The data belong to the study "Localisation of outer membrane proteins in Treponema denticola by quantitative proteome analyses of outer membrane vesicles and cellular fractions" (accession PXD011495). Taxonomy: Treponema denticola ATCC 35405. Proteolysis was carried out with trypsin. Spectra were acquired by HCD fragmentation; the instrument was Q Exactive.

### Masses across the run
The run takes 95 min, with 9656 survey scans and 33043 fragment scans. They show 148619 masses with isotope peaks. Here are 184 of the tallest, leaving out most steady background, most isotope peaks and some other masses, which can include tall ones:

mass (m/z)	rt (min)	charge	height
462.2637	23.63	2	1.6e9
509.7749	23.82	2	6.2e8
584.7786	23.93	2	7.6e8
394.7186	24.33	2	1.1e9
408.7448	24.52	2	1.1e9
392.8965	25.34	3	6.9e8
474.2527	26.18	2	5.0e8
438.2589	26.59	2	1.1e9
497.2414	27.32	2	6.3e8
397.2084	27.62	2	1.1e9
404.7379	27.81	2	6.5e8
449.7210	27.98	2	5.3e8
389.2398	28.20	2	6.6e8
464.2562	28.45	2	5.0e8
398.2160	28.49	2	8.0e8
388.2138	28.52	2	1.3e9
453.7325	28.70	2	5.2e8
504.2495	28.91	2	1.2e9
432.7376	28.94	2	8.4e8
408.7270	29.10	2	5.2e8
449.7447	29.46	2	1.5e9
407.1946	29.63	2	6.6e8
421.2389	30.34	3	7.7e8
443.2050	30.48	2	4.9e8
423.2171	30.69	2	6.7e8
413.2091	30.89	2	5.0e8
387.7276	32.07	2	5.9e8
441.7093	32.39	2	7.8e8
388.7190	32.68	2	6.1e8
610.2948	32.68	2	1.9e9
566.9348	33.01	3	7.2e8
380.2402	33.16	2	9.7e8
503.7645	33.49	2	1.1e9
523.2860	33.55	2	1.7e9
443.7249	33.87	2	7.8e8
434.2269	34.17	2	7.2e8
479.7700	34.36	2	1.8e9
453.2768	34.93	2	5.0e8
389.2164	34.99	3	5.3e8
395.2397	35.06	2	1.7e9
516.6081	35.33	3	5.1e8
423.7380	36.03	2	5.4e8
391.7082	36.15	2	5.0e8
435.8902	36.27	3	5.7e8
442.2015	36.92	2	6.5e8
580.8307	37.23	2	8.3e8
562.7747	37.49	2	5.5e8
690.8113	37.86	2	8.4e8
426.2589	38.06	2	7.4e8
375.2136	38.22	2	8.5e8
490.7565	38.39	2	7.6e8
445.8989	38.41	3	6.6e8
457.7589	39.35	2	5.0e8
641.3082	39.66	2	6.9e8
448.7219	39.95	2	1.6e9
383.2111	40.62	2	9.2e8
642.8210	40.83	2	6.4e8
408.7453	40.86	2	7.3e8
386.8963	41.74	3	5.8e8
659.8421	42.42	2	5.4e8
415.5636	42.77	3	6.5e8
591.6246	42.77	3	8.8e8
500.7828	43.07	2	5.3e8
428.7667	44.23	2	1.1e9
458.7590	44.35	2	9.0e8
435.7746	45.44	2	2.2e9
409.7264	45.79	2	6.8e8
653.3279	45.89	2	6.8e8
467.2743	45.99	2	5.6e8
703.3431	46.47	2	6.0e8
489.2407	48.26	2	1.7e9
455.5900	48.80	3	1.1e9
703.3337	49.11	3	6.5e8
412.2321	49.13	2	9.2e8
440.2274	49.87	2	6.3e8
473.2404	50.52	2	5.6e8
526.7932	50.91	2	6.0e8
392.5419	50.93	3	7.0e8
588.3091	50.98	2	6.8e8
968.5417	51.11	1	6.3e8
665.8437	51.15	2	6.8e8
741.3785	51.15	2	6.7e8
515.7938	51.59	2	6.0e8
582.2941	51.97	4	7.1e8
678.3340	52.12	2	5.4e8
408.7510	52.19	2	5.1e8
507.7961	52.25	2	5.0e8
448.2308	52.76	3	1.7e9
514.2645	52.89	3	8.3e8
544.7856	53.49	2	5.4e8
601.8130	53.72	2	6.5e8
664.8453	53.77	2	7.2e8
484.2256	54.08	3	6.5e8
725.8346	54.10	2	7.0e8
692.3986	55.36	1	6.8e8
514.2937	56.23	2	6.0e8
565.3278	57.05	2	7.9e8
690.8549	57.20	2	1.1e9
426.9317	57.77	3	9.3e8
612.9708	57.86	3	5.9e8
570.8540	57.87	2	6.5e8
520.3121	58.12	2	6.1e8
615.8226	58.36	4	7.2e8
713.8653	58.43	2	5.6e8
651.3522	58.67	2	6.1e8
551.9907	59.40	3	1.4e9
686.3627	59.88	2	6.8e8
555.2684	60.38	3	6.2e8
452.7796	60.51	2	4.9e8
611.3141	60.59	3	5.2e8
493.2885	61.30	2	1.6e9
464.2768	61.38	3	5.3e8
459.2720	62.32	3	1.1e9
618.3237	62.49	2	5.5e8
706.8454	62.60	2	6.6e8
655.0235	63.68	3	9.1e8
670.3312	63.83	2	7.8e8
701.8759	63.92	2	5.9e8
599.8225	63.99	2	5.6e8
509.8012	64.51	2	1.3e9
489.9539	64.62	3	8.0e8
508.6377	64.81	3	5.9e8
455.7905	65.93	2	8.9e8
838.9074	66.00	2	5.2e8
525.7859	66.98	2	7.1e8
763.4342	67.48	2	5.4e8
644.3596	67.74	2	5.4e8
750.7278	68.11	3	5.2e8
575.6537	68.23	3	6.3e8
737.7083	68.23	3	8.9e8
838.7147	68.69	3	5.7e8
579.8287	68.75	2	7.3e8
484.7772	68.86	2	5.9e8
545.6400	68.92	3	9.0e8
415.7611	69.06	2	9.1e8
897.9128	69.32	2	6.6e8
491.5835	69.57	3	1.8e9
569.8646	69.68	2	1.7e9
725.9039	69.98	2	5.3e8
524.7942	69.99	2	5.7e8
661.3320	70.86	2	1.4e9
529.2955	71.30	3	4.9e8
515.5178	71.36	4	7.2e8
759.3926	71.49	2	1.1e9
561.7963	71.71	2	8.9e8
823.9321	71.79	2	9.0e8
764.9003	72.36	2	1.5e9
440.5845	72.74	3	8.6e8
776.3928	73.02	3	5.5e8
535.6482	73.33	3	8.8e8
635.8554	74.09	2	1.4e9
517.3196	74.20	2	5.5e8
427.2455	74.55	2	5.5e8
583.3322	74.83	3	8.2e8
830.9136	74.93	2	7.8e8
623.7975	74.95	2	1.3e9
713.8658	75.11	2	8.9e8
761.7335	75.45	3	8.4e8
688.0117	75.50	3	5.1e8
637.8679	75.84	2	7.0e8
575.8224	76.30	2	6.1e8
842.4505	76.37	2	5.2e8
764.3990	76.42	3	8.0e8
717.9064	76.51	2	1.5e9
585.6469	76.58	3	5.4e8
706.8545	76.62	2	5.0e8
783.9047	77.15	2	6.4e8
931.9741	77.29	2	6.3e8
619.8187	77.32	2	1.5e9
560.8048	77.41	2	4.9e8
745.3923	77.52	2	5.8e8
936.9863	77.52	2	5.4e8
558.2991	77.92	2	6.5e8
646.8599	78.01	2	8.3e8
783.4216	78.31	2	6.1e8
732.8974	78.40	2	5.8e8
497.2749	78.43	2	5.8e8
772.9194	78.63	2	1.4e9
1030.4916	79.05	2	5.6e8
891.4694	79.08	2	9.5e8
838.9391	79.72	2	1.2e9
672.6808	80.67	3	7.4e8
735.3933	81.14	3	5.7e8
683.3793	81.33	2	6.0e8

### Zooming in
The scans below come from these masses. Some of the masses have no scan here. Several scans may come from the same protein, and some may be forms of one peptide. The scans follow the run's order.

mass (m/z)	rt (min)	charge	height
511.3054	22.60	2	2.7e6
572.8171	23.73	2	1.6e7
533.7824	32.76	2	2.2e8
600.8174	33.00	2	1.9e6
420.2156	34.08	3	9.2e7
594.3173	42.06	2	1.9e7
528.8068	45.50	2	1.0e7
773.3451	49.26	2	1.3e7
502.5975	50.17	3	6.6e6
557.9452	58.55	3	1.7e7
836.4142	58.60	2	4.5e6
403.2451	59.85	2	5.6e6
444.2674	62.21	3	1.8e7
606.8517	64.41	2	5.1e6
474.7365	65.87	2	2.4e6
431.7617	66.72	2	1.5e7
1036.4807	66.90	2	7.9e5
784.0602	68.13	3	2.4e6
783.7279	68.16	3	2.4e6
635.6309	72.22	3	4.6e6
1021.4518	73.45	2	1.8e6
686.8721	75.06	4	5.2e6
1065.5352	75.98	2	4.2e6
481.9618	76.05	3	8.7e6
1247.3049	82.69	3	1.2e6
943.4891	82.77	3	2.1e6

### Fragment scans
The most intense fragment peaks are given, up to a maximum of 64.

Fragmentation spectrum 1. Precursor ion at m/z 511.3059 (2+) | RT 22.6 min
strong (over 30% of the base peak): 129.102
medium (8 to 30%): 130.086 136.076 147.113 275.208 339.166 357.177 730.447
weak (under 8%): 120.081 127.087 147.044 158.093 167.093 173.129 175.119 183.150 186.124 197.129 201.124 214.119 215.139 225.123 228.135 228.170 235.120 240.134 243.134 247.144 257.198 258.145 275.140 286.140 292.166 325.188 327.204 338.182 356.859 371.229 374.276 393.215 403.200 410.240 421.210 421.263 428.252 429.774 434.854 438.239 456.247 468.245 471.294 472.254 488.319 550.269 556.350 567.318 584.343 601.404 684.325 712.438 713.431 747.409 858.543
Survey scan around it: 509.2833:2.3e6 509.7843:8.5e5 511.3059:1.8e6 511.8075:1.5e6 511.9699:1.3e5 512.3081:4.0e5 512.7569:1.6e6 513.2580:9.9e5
Sequences that fit:
- YKEINVKK | high
From: Alpha-amylase family protein (TDE_0107, Q73RI1)
What each peak is: 147.113 = y1, 275.208 = y2, 374.276 = y3, 488.319 = y4, 601.404 = y5, 730.447 = y6, 858.543 = y7, 429.774 = y7 2+, 292.166 = b2, 421.210 = b3, 747.409 = b6, 129.102 = y1-H2O, 130.086 = y1-NH3, 257.198 = y2-H2O, 471.294 = y4-NH3, 712.438 = y6-H2O, 421.263 = y7-NH3 2+, 275.140 = b2-NH3, 403.200 = b3-H2O, 393.215 = a3, 327.204 = INV internal, 339.166 = EIN-H2O internal, 357.177 = EIN internal, 371.229 = KEI internal, 456.247 = EINV internal, 136.076 = immonium Y

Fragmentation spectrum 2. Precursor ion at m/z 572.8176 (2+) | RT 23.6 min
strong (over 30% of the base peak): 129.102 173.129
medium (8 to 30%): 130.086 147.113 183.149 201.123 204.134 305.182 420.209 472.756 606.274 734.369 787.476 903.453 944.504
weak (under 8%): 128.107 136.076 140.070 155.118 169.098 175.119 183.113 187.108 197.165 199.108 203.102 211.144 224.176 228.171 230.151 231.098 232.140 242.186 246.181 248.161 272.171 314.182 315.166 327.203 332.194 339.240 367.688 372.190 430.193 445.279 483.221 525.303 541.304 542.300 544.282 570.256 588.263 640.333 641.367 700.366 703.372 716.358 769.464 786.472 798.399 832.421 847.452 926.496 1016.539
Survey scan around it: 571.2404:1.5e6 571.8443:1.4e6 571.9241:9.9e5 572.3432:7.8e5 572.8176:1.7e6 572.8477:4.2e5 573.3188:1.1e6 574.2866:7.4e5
Sequences that fit:
- KLAEGSNLQGK | fairly high
From: Methyl-accepting chemotaxis protein DmcA (dmcA, F7IV85)
What each peak is: 147.113 = y1, 204.134 = y2, 332.194 = y3, 445.279 = y4, 703.372 = y7, 832.421 = y8, 903.453 = y9, 1016.539 = y10, 242.186 = b2, 700.366 = b7, 129.102 = y1-H2O, 130.086 = y1-NH3, 187.108 = y2-NH3, 314.182 = y3-H2O, 315.166 = y3-NH3, 542.300 = y5-NH3, 224.176 = b2-H2O

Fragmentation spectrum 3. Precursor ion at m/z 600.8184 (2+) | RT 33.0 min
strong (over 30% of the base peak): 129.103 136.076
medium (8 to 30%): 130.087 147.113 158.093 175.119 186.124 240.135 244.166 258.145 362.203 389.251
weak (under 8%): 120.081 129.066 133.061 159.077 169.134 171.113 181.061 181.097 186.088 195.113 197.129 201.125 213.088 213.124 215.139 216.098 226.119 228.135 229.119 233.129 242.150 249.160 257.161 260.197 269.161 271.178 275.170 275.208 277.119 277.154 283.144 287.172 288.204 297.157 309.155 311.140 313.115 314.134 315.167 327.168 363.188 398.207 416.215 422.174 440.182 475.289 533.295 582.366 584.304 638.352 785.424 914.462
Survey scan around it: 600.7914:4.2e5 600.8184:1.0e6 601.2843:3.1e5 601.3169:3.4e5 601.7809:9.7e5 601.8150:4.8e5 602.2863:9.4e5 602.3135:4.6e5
Sequences that fit:
- TGKEFYLSQK | high
From: Alpha-amylase family protein (TDE_0107, Q73RI1)
What each peak is: 147.113 = y1, 275.170 = y2, 362.203 = y3, 475.289 = y4, 638.352 = y5, 785.424 = y6, 914.462 = y7, 159.077 = b2, 287.172 = b3, 416.215 = b4, 129.103 = y1-H2O, 130.087 = y1-NH3, 257.161 = y2-H2O, 258.145 = y2-NH3, 269.161 = b3-H2O, 398.207 = b4-H2O, 297.157 = GKE-H2O internal, 315.167 = GKE internal, 422.174 = EFY-H2O internal, 440.182 = EFY internal, 120.081 = immonium F, 136.076 = immonium Y

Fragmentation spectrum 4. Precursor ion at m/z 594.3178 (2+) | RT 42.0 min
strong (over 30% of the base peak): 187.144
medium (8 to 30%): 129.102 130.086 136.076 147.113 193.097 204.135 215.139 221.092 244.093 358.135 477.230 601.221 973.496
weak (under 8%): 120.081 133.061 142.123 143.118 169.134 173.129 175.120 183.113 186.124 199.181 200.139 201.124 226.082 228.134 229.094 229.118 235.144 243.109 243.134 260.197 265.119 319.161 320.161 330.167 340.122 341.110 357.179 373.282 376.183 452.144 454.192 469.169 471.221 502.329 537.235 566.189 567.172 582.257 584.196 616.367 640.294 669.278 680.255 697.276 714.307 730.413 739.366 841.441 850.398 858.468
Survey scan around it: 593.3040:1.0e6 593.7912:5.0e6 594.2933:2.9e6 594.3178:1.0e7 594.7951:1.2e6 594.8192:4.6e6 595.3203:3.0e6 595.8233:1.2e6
Sequences that fit:
- TLDQNNELIK | high
From: Methyl-accepting chemotaxis protein DmcA (dmcA, F7IV85)
What each peak is: 147.113 = y1, 260.197 = y2, 373.282 = y3, 502.329 = y4, 616.367 = y5, 730.413 = y6, 858.468 = y7, 973.496 = y8, 215.139 = b2, 330.167 = b3, 129.102 = y1-H2O, 130.086 = y1-NH3, 841.441 = y7-NH3, 669.278 = b6-NH3, 187.144 = a2, 201.124 = LD-CO internal, 229.094 = NN internal, 229.118 = LD internal, 243.109 = QN internal, 243.134 = EL internal, 244.093 = DQ internal, 357.179 = LDQ internal, 358.135 = DQN internal, 471.221 = LDQN internal
Further peaks fit a co-eluting peptide: GYVQVYTGDGK (2+, m/z 593.79): 204.135 = y2, 221.092 = b2, 319.161 = y3, 320.161 = b3, 376.183 = y4, 477.230 = y5, 640.294 = y6, 739.366 = y7

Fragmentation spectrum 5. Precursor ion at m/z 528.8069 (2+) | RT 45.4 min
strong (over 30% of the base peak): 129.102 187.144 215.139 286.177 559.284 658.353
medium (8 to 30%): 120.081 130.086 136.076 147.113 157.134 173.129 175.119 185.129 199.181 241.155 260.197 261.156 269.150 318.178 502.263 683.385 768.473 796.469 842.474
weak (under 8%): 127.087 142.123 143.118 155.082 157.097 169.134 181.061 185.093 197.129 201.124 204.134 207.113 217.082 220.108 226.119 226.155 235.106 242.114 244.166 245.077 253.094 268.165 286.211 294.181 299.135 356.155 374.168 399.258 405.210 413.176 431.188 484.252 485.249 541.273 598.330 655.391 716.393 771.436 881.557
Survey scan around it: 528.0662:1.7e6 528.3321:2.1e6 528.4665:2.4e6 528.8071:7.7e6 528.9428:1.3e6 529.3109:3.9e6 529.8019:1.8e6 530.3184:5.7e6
Sequences that fit:
- TLALVGPSGGGK | high
From: ABC transporter, ATP-binding/permease protein (TDE_2264, Q73KF4)
What each peak is: 147.113 = y1, 204.134 = y2, 261.156 = y3, 318.178 = y4, 405.210 = y5, 502.263 = y6, 559.284 = y7, 658.353 = y8, 771.436 = y9, 842.474 = y10, 215.139 = b2, 286.177 = b3, 399.258 = b4, 129.102 = y1-H2O, 130.086 = y1-NH3, 484.252 = y6-H2O, 541.273 = y7-H2O, 197.129 = b2-H2O, 268.165 = b3-H2O, 187.144 = a2, 127.087 = GP-CO internal, 155.082 = GP internal, 157.097 = VG internal, 157.134 = LA-CO internal, 185.093 = PS internal, 185.129 = LA internal, 242.114 = GPS internal, 299.135 = GPSG internal, 356.155 = PSGGG internal

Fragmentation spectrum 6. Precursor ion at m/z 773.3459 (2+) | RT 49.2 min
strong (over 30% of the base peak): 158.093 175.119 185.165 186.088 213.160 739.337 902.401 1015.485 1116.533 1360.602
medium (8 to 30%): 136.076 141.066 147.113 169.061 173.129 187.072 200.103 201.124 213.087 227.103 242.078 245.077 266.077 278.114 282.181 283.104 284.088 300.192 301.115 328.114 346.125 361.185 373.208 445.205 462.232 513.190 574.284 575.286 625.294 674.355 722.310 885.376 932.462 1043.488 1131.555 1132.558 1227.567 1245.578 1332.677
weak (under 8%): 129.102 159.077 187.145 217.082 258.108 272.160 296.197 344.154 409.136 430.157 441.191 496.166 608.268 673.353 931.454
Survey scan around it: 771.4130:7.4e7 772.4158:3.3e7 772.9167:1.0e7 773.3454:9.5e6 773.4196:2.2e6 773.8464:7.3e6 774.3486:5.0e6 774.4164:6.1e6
Sequences that fit:
- NADETLYNYTGER | high
From: Methyl-accepting chemotaxis protein DmcA (dmcA, F7IV85)
What each peak is: 175.119 = y1, 361.185 = y3, 462.232 = y4, 625.294 = y5, 739.337 = y6, 902.401 = y7, 1015.485 = y8, 1116.533 = y9, 1245.578 = y10, 1360.602 = y11, 186.088 = b2, 301.115 = b3, 430.157 = b4, 344.154 = y3-NH3, 445.205 = y4-NH3, 608.268 = y5-NH3, 722.310 = y6-NH3, 885.376 = y7-NH3, 1227.567 = y10-H2O, 169.061 = b2-NH3, 283.104 = b3-H2O, 284.088 = b3-NH3, 513.190 = b5-H2O, 158.093 = a2, 141.066 = TG-H2O internal, 159.077 = TG internal, 187.072 = AD internal, 217.082 = DE-CO internal, 245.077 = DE internal, 278.114 = YN internal, 328.114 = DET-H2O internal, 346.125 = DET internal, 136.076 = immonium Y

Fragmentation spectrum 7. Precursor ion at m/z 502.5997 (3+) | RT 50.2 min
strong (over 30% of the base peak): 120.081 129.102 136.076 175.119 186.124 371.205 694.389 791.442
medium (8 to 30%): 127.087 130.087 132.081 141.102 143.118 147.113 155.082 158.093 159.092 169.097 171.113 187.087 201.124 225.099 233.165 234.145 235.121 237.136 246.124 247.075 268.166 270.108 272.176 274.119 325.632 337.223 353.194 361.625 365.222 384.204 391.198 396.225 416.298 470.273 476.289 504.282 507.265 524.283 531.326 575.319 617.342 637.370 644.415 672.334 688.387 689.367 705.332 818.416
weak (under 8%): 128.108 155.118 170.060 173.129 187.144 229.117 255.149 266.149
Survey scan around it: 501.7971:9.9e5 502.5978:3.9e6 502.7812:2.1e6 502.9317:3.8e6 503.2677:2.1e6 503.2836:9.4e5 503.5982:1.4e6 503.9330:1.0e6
Sequences that fit:
- KFDIANEAFVHSK | high
From: ABC transporter, ATP-binding/permease protein (TDE_2264, Q73KF4)
What each peak is: 147.113 = y1, 234.145 = y2, 371.205 = y3, 470.273 = y4, 617.342 = y5, 391.198 = b3, 504.282 = b4, 575.319 = b5, 689.367 = b6, 129.102 = y1-H2O, 130.087 = y1-NH3, 353.194 = y3-H2O, 672.334 = b6-NH3, 476.289 = a4, 384.204 = FVH internal, 120.081 = immonium F

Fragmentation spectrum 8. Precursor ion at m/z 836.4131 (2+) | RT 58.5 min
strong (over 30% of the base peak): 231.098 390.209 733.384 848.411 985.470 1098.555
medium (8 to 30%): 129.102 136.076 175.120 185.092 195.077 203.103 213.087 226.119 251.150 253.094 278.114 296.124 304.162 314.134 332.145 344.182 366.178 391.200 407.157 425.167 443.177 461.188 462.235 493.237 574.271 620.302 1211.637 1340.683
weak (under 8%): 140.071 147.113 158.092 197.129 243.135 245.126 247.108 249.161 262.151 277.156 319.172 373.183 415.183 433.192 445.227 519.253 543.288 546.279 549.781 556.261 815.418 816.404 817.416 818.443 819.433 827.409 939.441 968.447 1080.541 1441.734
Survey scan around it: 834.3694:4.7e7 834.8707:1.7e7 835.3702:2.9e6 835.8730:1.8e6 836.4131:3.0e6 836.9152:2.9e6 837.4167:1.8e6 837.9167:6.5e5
Sequences that fit:
- ETTEIIHDITEAGSR | high
From: Methyl-accepting chemotaxis protein DmcA (dmcA, F7IV85)
What each peak is: 175.120 = y1, 262.151 = y2, 319.172 = y3, 390.209 = y4, 519.253 = y5, 620.302 = y6, 733.384 = y7, 848.411 = y8, 985.470 = y9, 493.237 = y9 2+, 1098.555 = y10, 549.781 = y10 2+, 1211.637 = y11, 1340.683 = y12, 1441.734 = y13, 231.098 = b2, 332.145 = b3, 461.188 = b4, 574.271 = b5, 939.441 = b8, 158.092 = y1-NH3, 245.126 = y2-NH3, 373.183 = y4-NH3, 968.447 = y9-NH3, 1080.541 = y10-H2O, 213.087 = b2-H2O, 314.134 = b3-H2O, 443.177 = b4-H2O, 556.261 = b5-H2O, 203.103 = a2, 433.192 = a4, 546.279 = a5, 827.409 = precursor-H2O 2+, 243.135 = EI internal, 251.150 = IH internal, 253.094 = HD internal, 344.182 = TEI internal, 366.178 = IHD internal, 445.227 = TTEI internal

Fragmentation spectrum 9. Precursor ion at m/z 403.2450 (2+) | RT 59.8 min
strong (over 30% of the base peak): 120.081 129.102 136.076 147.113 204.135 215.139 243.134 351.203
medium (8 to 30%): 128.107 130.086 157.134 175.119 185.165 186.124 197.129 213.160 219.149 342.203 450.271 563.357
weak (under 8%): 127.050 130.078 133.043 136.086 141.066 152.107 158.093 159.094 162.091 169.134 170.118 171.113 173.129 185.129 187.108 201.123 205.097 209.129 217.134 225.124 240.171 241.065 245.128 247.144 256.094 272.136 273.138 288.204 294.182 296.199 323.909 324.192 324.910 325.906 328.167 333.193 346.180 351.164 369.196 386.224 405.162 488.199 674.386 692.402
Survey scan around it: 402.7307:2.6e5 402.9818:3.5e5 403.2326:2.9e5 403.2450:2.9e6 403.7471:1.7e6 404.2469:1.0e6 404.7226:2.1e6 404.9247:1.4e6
Sequences that fit:
- LEIVFGK | high
From: Methyl-accepting chemotaxis protein DmcA (dmcA, F7IV85)
What each peak is: 147.113 = y1, 204.135 = y2, 351.203 = y3, 450.271 = y4, 563.357 = y5, 692.402 = y6, 243.134 = b2, 129.102 = y1-H2O, 130.086 = y1-NH3, 186.124 = y2-H2O, 187.108 = y2-NH3, 333.193 = y3-H2O, 674.386 = y6-H2O, 225.124 = b2-H2O, 215.139 = a2, 185.165 = IV-CO internal, 205.097 = FG internal, 213.160 = IV internal, 219.149 = VF-CO internal, 247.144 = VF internal, 324.192 = EIV-H2O internal, 342.203 = EIV internal, 120.081 = immonium F

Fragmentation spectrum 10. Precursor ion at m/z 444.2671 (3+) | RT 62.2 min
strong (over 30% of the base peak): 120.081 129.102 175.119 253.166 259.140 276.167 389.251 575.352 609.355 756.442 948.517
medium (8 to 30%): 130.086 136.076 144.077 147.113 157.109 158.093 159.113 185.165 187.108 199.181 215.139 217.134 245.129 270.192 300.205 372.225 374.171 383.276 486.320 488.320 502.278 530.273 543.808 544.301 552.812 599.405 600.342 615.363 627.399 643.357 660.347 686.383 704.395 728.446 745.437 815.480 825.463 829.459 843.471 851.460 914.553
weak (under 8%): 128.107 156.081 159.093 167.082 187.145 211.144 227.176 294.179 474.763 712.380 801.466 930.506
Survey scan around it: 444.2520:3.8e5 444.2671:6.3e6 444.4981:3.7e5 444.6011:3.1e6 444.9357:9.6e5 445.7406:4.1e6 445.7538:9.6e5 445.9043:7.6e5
Sequences that fit:
- ILRPFESVITR | high
From: Alpha-amylase family protein (TDE_0107, Q73RI1)
What each peak is: 175.119 = y1, 276.167 = y2, 389.251 = y3, 488.320 = y4, 575.352 = y5, 704.395 = y6, 851.460 = y7, 948.517 = y8, 474.763 = y8 2+, 552.812 = y9 2+, 609.355 = y10 2+, 227.176 = b2, 383.276 = b3, 627.399 = b5, 756.442 = b6, 843.471 = b7, 157.109 = y1-H2O, 158.093 = y1-NH3, 259.140 = y2-NH3, 372.225 = y3-NH3, 686.383 = y6-H2O, 930.506 = y8-H2O, 543.808 = y9-H2O 2+, 544.301 = y9-NH3 2+, 825.463 = b7-H2O, 199.181 = a2, 599.405 = a5, 728.446 = a6, 815.480 = a7, 159.113 = SV-CO internal, 187.108 = SV internal, 187.145 = IT-CO internal, 215.139 = IT internal, 217.134 = PF-CO internal, 245.129 = PF internal, 270.192 = LR internal, 374.171 = PFE internal, 530.273 = RPFE internal, 120.081 = immonium F

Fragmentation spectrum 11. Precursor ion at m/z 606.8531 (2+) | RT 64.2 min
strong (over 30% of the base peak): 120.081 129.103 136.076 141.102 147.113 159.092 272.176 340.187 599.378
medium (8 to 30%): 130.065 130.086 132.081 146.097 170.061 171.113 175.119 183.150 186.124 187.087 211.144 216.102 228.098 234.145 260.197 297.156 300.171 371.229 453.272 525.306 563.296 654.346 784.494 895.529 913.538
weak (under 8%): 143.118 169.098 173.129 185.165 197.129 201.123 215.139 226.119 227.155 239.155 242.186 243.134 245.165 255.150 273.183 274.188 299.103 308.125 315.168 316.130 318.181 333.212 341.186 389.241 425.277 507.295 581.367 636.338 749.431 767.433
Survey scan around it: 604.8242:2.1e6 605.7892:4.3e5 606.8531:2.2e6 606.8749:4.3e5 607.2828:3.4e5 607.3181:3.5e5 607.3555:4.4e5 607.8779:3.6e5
Sequences that fit: unidentified

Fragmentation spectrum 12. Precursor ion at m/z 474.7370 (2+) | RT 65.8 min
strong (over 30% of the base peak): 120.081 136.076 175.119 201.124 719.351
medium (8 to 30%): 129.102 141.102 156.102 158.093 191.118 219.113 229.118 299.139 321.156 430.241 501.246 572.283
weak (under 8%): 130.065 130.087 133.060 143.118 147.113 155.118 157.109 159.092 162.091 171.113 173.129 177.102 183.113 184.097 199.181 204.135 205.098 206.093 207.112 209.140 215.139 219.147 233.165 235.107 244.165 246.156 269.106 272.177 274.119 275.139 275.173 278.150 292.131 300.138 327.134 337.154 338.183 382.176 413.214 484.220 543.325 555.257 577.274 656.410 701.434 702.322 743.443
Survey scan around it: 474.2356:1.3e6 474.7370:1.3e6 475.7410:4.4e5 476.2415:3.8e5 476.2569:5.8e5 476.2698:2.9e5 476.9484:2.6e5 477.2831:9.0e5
Sequences that fit:
- DIFAYYR with an M+1 precursor | high
From: Alpha-amylase family protein (TDE_0107, Q73RI1)
What each peak is: 175.119 = y1, 338.183 = y2, 501.246 = y3, 572.283 = y4, 719.351 = y5, 229.118 = b2, 157.109 = y1-H2O, 158.093 = y1-NH3, 321.156 = y2-NH3, 484.220 = y3-NH3, 555.257 = y4-NH3, 702.322 = y5-NH3, 201.124 = a2, 191.118 = FA-CO internal, 207.112 = AY-CO internal, 219.113 = FA internal, 235.107 = AY internal, 299.139 = YY-CO internal, 327.134 = YY internal, 382.176 = FAY internal, 120.081 = immonium F, 136.076 = immonium Y

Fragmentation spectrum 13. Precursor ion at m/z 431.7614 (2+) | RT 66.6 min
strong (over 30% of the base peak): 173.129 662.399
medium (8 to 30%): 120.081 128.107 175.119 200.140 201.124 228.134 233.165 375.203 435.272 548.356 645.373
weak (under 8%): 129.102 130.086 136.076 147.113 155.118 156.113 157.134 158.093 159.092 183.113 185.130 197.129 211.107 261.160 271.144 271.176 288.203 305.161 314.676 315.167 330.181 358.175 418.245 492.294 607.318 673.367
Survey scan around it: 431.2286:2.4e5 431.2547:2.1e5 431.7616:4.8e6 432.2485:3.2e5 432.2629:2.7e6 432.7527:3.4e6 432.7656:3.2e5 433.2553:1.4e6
Sequences that fit:
- SINLFIR | medium
From: Methyl-accepting chemotaxis protein DmcA (dmcA, F7IV85), if the peptide is right
What each peak is: 175.119 = y1, 288.203 = y2, 435.272 = y3, 548.356 = y4, 662.399 = y5, 201.124 = b2, 315.167 = b3, 158.093 = y1-NH3, 271.176 = y2-NH3, 418.245 = y3-NH3, 645.373 = y5-NH3, 183.113 = b2-H2O, 173.129 = a2, 200.140 = IN-CO internal, 228.134 = IN internal, 233.165 = LF-CO internal, 261.160 = LF internal, 375.203 = NLF internal, 120.081 = immonium F

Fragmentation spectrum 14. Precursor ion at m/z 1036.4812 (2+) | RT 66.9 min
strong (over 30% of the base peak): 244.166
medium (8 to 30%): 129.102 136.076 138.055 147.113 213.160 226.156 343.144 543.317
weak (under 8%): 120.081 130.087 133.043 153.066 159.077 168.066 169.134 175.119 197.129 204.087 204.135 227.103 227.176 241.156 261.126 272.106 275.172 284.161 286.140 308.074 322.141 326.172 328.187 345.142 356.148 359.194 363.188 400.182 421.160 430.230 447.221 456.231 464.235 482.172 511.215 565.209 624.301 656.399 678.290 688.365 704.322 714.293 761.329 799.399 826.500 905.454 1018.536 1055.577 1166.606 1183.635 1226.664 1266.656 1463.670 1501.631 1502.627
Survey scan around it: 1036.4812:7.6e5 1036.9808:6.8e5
Sequences that fit:
- TGYC[Carbamidomethyl]M[Oxidation]LM[Oxidation]QNDGLILADPK | high
From: Methyl-accepting chemotaxis protein DmcA (dmcA, F7IV85)
What each peak is: 147.113 = y1, 244.166 = y2, 359.194 = y3, 430.230 = y4, 543.317 = y5, 656.399 = y6, 826.500 = y8, 1055.577 = y10, 1183.635 = y11, 159.077 = b2, 322.141 = b3, 482.172 = b4, 129.102 = y1-H2O, 130.087 = y1-NH3, 226.156 = y2-H2O, 1166.606 = y11-NH3, 565.209 = b5-CH4SO, 678.290 = b6-CH4SO, 227.176 = LI internal, 261.126 = M[Oxidation]L internal, 286.140 = DGL internal, 308.074 = C[Carbamidomethyl]M[Oxidation] internal, 400.182 = NDGL internal, 421.160 = C[Carbamidomethyl]M[Oxidation]L internal, 133.043 = immonium C(cam), 136.076 = immonium Y

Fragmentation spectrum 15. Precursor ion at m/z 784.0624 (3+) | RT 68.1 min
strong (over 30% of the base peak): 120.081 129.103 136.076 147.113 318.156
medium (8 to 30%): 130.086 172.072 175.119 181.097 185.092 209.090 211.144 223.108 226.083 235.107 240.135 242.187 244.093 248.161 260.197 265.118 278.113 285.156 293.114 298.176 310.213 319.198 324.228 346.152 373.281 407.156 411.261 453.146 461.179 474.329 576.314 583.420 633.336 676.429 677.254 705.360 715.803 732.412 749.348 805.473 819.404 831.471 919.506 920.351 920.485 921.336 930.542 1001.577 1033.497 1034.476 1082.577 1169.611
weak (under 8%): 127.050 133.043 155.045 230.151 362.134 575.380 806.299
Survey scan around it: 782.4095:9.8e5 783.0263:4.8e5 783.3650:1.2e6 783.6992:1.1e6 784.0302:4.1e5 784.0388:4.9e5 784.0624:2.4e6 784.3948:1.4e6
Sequences that fit:
- GNIKYENVDFSYNETTTILK with an M+1 precursor | high
From: ABC transporter, ATP-binding/permease protein (TDE_2264, Q73KF4)
What each peak is: 147.113 = y1, 260.197 = y2, 373.281 = y3, 474.329 = y4, 575.380 = y5, 676.429 = y6, 805.473 = y7, 919.506 = y8, 1082.577 = y9, 1169.611 = y10, 172.072 = b2, 285.156 = b3, 576.314 = b5, 705.360 = b6, 819.404 = b7, 1033.497 = b9, 129.103 = y1-H2O, 130.086 = y1-NH3, 242.187 = y2-H2O, 155.045 = b2-NH3, 226.083 = EN-H2O internal, 235.107 = FS internal, 244.093 = EN internal, 265.118 = YE-CO internal, 278.113 = YN internal, 293.114 = YE internal, 407.156 = YEN internal, 120.081 = immonium F, 136.076 = immonium Y

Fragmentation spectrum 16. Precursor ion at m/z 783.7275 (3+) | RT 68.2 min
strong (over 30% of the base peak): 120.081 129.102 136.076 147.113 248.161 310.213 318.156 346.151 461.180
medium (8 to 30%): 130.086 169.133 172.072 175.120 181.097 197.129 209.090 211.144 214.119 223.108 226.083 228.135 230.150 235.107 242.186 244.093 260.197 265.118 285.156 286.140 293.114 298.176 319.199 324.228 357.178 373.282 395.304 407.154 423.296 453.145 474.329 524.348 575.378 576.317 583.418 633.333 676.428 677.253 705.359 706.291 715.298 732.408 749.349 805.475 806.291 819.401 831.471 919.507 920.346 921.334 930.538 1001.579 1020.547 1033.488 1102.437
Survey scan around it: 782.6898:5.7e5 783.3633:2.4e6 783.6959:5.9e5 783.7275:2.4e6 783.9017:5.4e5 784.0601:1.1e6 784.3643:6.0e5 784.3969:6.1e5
Sequences that fit:
- GNIKYENVDFSYNETTTILK | high
From: ABC transporter, ATP-binding/permease protein (TDE_2264, Q73KF4)
What each peak is: 147.113 = y1, 260.197 = y2, 373.282 = y3, 474.329 = y4, 575.378 = y5, 676.428 = y6, 805.475 = y7, 919.507 = y8, 172.072 = b2, 285.156 = b3, 576.317 = b5, 705.359 = b6, 819.401 = b7, 1033.488 = b9, 129.102 = y1-H2O, 130.086 = y1-NH3, 242.186 = y2-H2O, 407.154 = YEN internal, 120.081 = immonium F, 136.076 = immonium Y

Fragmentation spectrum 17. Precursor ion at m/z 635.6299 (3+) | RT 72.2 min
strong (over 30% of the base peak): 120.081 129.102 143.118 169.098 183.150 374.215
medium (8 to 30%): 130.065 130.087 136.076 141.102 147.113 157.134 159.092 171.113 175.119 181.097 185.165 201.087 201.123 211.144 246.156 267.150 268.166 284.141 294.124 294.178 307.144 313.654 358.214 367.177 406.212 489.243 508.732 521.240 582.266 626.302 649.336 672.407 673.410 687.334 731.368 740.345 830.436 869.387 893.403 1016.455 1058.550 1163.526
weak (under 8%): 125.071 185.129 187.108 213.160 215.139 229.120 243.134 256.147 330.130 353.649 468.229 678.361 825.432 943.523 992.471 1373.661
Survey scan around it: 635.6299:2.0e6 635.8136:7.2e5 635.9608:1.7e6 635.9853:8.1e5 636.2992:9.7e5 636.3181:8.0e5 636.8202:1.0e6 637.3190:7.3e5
Sequences that fit:
- M[Oxidation]PWTPLFFENHDQAR | high
From: Alpha-amylase family protein (TDE_0107, Q73RI1)
What each peak is: 175.119 = y1, 246.156 = y2, 374.215 = y3, 489.243 = y4, 626.302 = y5, 313.654 = y5 2+, 740.345 = y6, 869.387 = y7, 1016.455 = y8, 508.732 = y8 2+, 1163.526 = y9, 582.266 = y9 2+, 1373.661 = y11, 687.334 = y11 2+, 181.097 = b2-CH4SO, 367.177 = b3-CH4SO, 678.361 = b6-CH4SO, 825.432 = b7-CH4SO, 358.214 = PLF internal, 120.081 = immonium F, 159.092 = immonium W

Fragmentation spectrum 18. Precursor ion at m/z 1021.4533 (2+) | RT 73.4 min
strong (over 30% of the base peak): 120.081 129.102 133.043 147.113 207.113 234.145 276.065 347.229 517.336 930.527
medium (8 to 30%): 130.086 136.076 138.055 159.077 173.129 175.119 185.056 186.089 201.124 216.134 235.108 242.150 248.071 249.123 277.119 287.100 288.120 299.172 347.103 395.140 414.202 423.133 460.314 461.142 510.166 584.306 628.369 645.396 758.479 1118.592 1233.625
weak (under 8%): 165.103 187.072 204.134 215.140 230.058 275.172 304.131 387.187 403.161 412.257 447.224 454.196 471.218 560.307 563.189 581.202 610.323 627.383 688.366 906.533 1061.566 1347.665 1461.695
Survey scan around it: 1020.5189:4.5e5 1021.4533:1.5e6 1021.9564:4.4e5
Sequences that fit:
- SFC[Carbamidomethyl]DANNDGMGDIQGIISK | high
From: Alpha-amylase family protein (TDE_0107, Q73RI1)
What each peak is: 147.113 = y1, 234.145 = y2, 347.229 = y3, 460.314 = y4, 517.336 = y5, 645.396 = y6, 758.479 = y7, 930.527 = y9, 1061.566 = y10, 1118.592 = y11, 1233.625 = y12, 1347.665 = y13, 1461.695 = y14, 235.108 = b2, 395.140 = b3, 510.166 = b4, 581.202 = b5, 129.102 = y1-H2O, 130.086 = y1-NH3, 216.134 = y2-H2O, 627.383 = y6-H2O, 628.369 = y6-NH3, 563.189 = b5-H2O, 207.113 = a2, 159.077 = DA-CO internal, 173.129 = IS-CO internal, 186.089 = AN internal, 187.072 = DA internal, 201.124 = IS internal, 242.150 = IQ internal, 248.071 = C[Carbamidomethyl]D-CO internal, 276.065 = C[Carbamidomethyl]D internal, 287.100 = NDG internal, 299.172 = IQG internal, 347.103 = C[Carbamidomethyl]DA internal, 412.257 = IQGI internal, 414.202 = GDIQ internal, 423.133 = FC[Carbamidomethyl]D internal, 461.142 = C[Carbamidomethyl]DAN internal, 120.081 = immonium F, 133.043 = immonium C(cam)

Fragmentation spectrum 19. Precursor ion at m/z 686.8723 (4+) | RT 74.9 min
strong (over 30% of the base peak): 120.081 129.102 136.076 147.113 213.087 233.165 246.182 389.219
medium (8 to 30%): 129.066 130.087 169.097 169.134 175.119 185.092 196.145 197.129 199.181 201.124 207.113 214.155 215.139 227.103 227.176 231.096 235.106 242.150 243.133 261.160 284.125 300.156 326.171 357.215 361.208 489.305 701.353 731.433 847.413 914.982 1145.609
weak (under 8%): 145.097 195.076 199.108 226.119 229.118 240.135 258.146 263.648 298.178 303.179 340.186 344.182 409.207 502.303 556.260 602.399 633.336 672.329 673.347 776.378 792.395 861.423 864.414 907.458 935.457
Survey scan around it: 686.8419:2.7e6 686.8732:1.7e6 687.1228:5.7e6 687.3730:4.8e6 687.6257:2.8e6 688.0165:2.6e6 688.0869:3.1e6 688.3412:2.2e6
Sequences that fit:
- FLQIIETAPDITEKEDAVELKDVK | fairly high
From: ABC transporter, ATP-binding/permease protein (TDE_2264, Q73KF4)
What each peak is: 147.113 = y1, 246.182 = y2, 361.208 = y3, 489.305 = y4, 731.433 = y6, 1145.609 = y10, 914.982 = y16 2+, 261.160 = b2, 389.219 = b3, 502.303 = b4, 129.102 = y1-H2O, 130.087 = y1-NH3, 344.182 = y3-NH3, 357.215 = y6-H2O 2+, 233.165 = a2, 284.125 = APD internal, 300.156 = AVE internal, 326.171 = PDI internal, 556.260 = PDITE internal, 120.081 = immonium F

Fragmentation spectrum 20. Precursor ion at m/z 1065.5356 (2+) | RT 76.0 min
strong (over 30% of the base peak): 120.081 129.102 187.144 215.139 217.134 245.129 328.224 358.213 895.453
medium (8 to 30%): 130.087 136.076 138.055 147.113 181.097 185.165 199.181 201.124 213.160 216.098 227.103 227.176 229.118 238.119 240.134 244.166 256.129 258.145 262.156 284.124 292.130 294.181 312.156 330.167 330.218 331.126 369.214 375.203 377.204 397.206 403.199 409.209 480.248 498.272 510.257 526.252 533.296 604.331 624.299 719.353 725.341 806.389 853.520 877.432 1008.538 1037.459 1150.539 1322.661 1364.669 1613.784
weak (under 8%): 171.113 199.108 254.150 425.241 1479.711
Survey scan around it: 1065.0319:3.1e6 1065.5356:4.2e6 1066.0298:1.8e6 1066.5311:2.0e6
Sequences that fit:
- GTPFIYQGQEIGLTNTDFK with an M+1 precursor | high
From: Alpha-amylase family protein (TDE_0107, Q73RI1)
What each peak is: 147.113 = y1, 294.181 = y2, 409.209 = y3, 510.257 = y4, 624.299 = y5, 725.341 = y6, 895.453 = y8, 1008.538 = y9, 1322.661 = y12, 1613.784 = y14, 256.129 = b3, 403.199 = b4, 129.102 = y1-H2O, 130.087 = y1-NH3, 238.119 = b3-H2O, 498.272 = b5-H2O, 375.203 = a4, 331.126 = NTD internal, 358.213 = PFI internal, 120.081 = immonium F, 136.076 = immonium Y

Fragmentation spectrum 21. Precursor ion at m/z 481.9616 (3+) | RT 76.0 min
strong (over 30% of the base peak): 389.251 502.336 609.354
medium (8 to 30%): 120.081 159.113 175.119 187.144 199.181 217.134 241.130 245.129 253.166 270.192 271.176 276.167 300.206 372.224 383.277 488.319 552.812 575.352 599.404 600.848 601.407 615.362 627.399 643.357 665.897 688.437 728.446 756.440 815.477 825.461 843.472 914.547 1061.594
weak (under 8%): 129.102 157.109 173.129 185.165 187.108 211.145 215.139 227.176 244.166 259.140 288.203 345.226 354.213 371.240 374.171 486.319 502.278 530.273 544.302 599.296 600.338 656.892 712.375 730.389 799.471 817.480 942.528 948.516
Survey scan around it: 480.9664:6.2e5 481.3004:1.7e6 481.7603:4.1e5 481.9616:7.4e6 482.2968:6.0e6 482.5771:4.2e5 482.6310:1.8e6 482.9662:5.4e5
Compared with scan 10, this peptide measures about 113.08 Da heavier. Recurring here: that scan's b2, b3, b5, b6 and b7. Shifted by that mass: scan 10's y1 to 288.203 (y2 here), y2 to 389.251 (y3 here), y3 to 502.336 (y4 here), y4 to 601.407 (y5 here), y5 to 688.437 (y6 here).
Sequences that fit:
- ILRPFESVITRI | high
From: Alpha-amylase family protein (TDE_0107, Q73RI1)
What each peak is: 288.203 = y2, 389.251 = y3, 502.336 = y4, 601.407 = y5, 688.437 = y6, 817.480 = y7, 1061.594 = y9, 609.354 = y10 2+, 665.897 = y11 2+, 227.176 = b2, 383.277 = b3, 627.399 = b5, 756.440 = b6, 843.472 = b7, 656.892 = b11 2+, 270.192 = y2-H2O, 271.176 = y2-NH3, 371.240 = y3-H2O, 372.224 = y3-NH3, 799.471 = y7-H2O, 825.461 = b7-H2O, 199.181 = a2, 599.404 = a5, 728.446 = a6, 815.477 = a7, 159.113 = SV-CO internal, 187.108 = SV internal, 187.144 = IT-CO internal, 215.139 = IT internal, 217.134 = PF-CO internal, 245.129 = PF internal, 374.171 = PFE internal, 530.273 = RPFE internal, 120.081 = immonium F

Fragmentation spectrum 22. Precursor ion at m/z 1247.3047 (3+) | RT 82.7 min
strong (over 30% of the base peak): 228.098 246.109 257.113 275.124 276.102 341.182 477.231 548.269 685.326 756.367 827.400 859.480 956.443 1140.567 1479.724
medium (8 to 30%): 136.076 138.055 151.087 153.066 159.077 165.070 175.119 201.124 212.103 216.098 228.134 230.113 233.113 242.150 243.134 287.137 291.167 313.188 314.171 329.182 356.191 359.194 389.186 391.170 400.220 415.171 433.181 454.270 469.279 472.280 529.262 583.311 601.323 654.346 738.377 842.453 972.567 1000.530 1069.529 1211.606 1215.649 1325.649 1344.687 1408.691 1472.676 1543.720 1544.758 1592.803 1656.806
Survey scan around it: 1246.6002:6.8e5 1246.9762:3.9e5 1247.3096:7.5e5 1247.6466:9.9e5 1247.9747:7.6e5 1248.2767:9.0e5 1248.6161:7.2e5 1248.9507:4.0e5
Sequences that fit:
- SASLLEASQIIQNIASQTNLLAM[Oxidation]NAAIEAAHAGESGK with an M+1 precursor | medium
- SASLLEASQIIQN[Deamidated]IASQTNLLAM[Oxidation]NAAIEAAHAGESGK | very low
- SASLLEASQIIQNIASQTN[Deamidated]LLAM[Oxidation]NAAIEAAHAGESGK | very low
From: Methyl-accepting chemotaxis protein DmcA (dmcA, F7IV85)
What each peak is (first sequence): 291.167 = y3, 477.231 = y5, 548.269 = y6, 685.326 = y7, 756.367 = y8, 827.400 = y9, 956.443 = y10, 1069.529 = y11, 1140.567 = y12, 1211.606 = y13, 1325.649 = y14, 1472.676 = y15, 1543.720 = y16, 1656.806 = y17, 159.077 = b2, 246.109 = b3, 359.194 = b4, 472.280 = b5, 601.323 = b6, 1000.530 = b10, 230.113 = y5-H2O 2+, 1408.691 = y15-CH4SO, 1479.724 = y16-CH4SO, 1592.803 = y17-CH4SO, 228.098 = b3-H2O, 341.182 = b4-H2O, 454.270 = b5-H2O, 583.311 = b6-H2O, 654.346 = b7-H2O, 201.124 = SL internal, 216.098 = SQ internal, 228.134 = NI internal, 242.150 = QI internal, 243.134 = LE internal, 287.137 = ASQ internal, 314.171 = LEA internal, 329.182 = SQI internal, 356.191 = IQN internal, 400.220 = ASQI internal, 469.279 = IIQN internal

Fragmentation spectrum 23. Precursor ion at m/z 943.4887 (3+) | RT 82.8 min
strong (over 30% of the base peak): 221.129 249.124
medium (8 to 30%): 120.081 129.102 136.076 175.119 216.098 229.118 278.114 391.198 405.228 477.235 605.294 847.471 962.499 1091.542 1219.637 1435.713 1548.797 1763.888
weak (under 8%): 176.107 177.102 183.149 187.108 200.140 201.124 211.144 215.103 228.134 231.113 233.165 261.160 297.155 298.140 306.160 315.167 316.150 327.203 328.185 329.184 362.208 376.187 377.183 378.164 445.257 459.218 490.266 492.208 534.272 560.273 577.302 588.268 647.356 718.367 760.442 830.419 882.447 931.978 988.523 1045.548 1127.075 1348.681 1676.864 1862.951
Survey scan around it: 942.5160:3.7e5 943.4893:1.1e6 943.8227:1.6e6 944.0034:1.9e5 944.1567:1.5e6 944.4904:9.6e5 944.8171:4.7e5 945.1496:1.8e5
Sequences that fit:
- TFIDVYNLVSQISEKEDSILEVMR | high
From: Methyl-accepting chemotaxis protein DmcA (dmcA, F7IV85)
What each peak is: 175.119 = y1, 306.160 = y2, 405.228 = y3, 534.272 = y4, 647.356 = y5, 760.442 = y6, 847.471 = y7, 962.499 = y8, 1091.542 = y9, 1219.637 = y10, 1348.681 = y11, 1435.713 = y12, 1548.797 = y13, 1676.864 = y14, 1763.888 = y15, 882.447 = y15 2+, 1862.951 = y16, 931.978 = y16 2+, 988.523 = y17 2+, 1045.548 = y18 2+, 1127.075 = y19 2+, 249.124 = b2, 362.208 = b3, 477.235 = b4, 830.419 = y14-NH3 2+, 231.113 = b2-H2O, 221.129 = a2, 187.108 = VS internal, 200.140 = NL-CO internal, 201.124 = IS internal, 215.103 = DV internal, 216.098 = SQ internal, 228.134 = NL internal, 229.118 = ID internal, 233.165 = FI-CO internal, 261.160 = FI internal, 278.114 = YN internal, 297.155 = VSQ-H2O internal, 298.140 = DSI-H2O internal, 315.167 = VSQ internal, 316.150 = DSI internal, 327.203 = NLV internal, 328.185 = IDV internal, 329.184 = SQI internal, 376.187 = FID internal, 377.183 = VYN internal, 378.164 = DVY internal, 391.198 = YNL internal, 490.266 = VYNL internal, 492.208 = DVYN internal, 120.081 = immonium F, 136.076 = immonium Y

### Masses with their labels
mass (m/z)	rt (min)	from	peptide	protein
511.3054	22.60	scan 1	YKEINVKK	Alpha-amylase family protein (Q73RI1)
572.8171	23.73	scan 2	KLAEGSNLQGK	dmcA
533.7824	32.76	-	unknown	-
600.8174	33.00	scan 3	TGKEFYLSQK	Alpha-amylase family protein (Q73RI1)
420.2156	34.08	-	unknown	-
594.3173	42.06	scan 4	TLDQNNELIK	dmcA
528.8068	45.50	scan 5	TLALVGPSGGGK	ABC transporter, ATP-binding/permease protein (Q73KF4)
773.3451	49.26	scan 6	NADETLYNYTGER	dmcA
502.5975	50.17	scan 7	KFDIANEAFVHSK	ABC transporter, ATP-binding/permease protein (Q73KF4)
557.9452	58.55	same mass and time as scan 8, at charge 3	ETTEIIHDITEAGSR	dmcA
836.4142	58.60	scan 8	ETTEIIHDITEAGSR	dmcA
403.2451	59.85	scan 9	LEIVFGK	dmcA
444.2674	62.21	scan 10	ILRPFESVITR	Alpha-amylase family protein (Q73RI1)
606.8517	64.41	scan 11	unknown	-
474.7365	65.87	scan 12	DIFAYYR with an M+1 precursor	Alpha-amylase family protein (Q73RI1)
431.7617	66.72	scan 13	SINLFIR (uncertain)	dmcA, if the peptide is right
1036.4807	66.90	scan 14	TGYC[Carbamidomethyl]M[Oxidation]LM[Oxidation]QNDGLILADPK	dmcA
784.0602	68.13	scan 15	GNIKYENVDFSYNETTTILK with an M+1 precursor	ABC transporter, ATP-binding/permease protein (Q73KF4)
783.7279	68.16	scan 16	GNIKYENVDFSYNETTTILK	ABC transporter, ATP-binding/permease protein (Q73KF4)
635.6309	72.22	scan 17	M[Oxidation]PWTPLFFENHDQAR	Alpha-amylase family protein (Q73RI1)
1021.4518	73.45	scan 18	SFC[Carbamidomethyl]DANNDGMGDIQGIISK	Alpha-amylase family protein (Q73RI1)
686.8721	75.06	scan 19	FLQIIETAPDITEKEDAVELKDVK	ABC transporter, ATP-binding/permease protein (Q73KF4)
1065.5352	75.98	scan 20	GTPFIYQGQEIGLTNTDFK with an M+1 precursor	Alpha-amylase family protein (Q73RI1)
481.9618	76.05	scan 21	ILRPFESVITRI	Alpha-amylase family protein (Q73RI1)
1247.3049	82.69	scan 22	SASLLEASQIIQNIASQTNLLAM[Oxidation]NAAIEAAHAGESGK with an M+1 precursor (uncertain)	dmcA
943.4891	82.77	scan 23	TFIDVYNLVSQISEKEDSILEVMR	dmcA

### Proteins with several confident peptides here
- Scans 1, 3, 10, 12, 17, 18, 20 and 21: 8 peptides of Alpha-amylase family protein (TDE_0107, Q73RI1). These scans cover residues 16-34, 220-229, 311-325, 353-371, 437-444, 482-488 and 530-541 of its 541 residues.
- Scans 2, 4, 6, 8, 9, 14, 22 and 23: 8 peptides of Methyl-accepting chemotaxis protein DmcA (dmcA, F7IV85). These scans cover residues 97-109, 236-253, 353-359, 492-501, 528-564, 575-585, 593-607 and 611-634 of its 729 residues. Scan 13 may belong here too.
- Scans 5, 7, 15, 16 and 19: 4 peptides of ABC transporter, ATP-binding/permease protein (TDE_2264, Q73KF4). These scans cover residues 244-256, 333-376 and 387-398 of its 596 residues.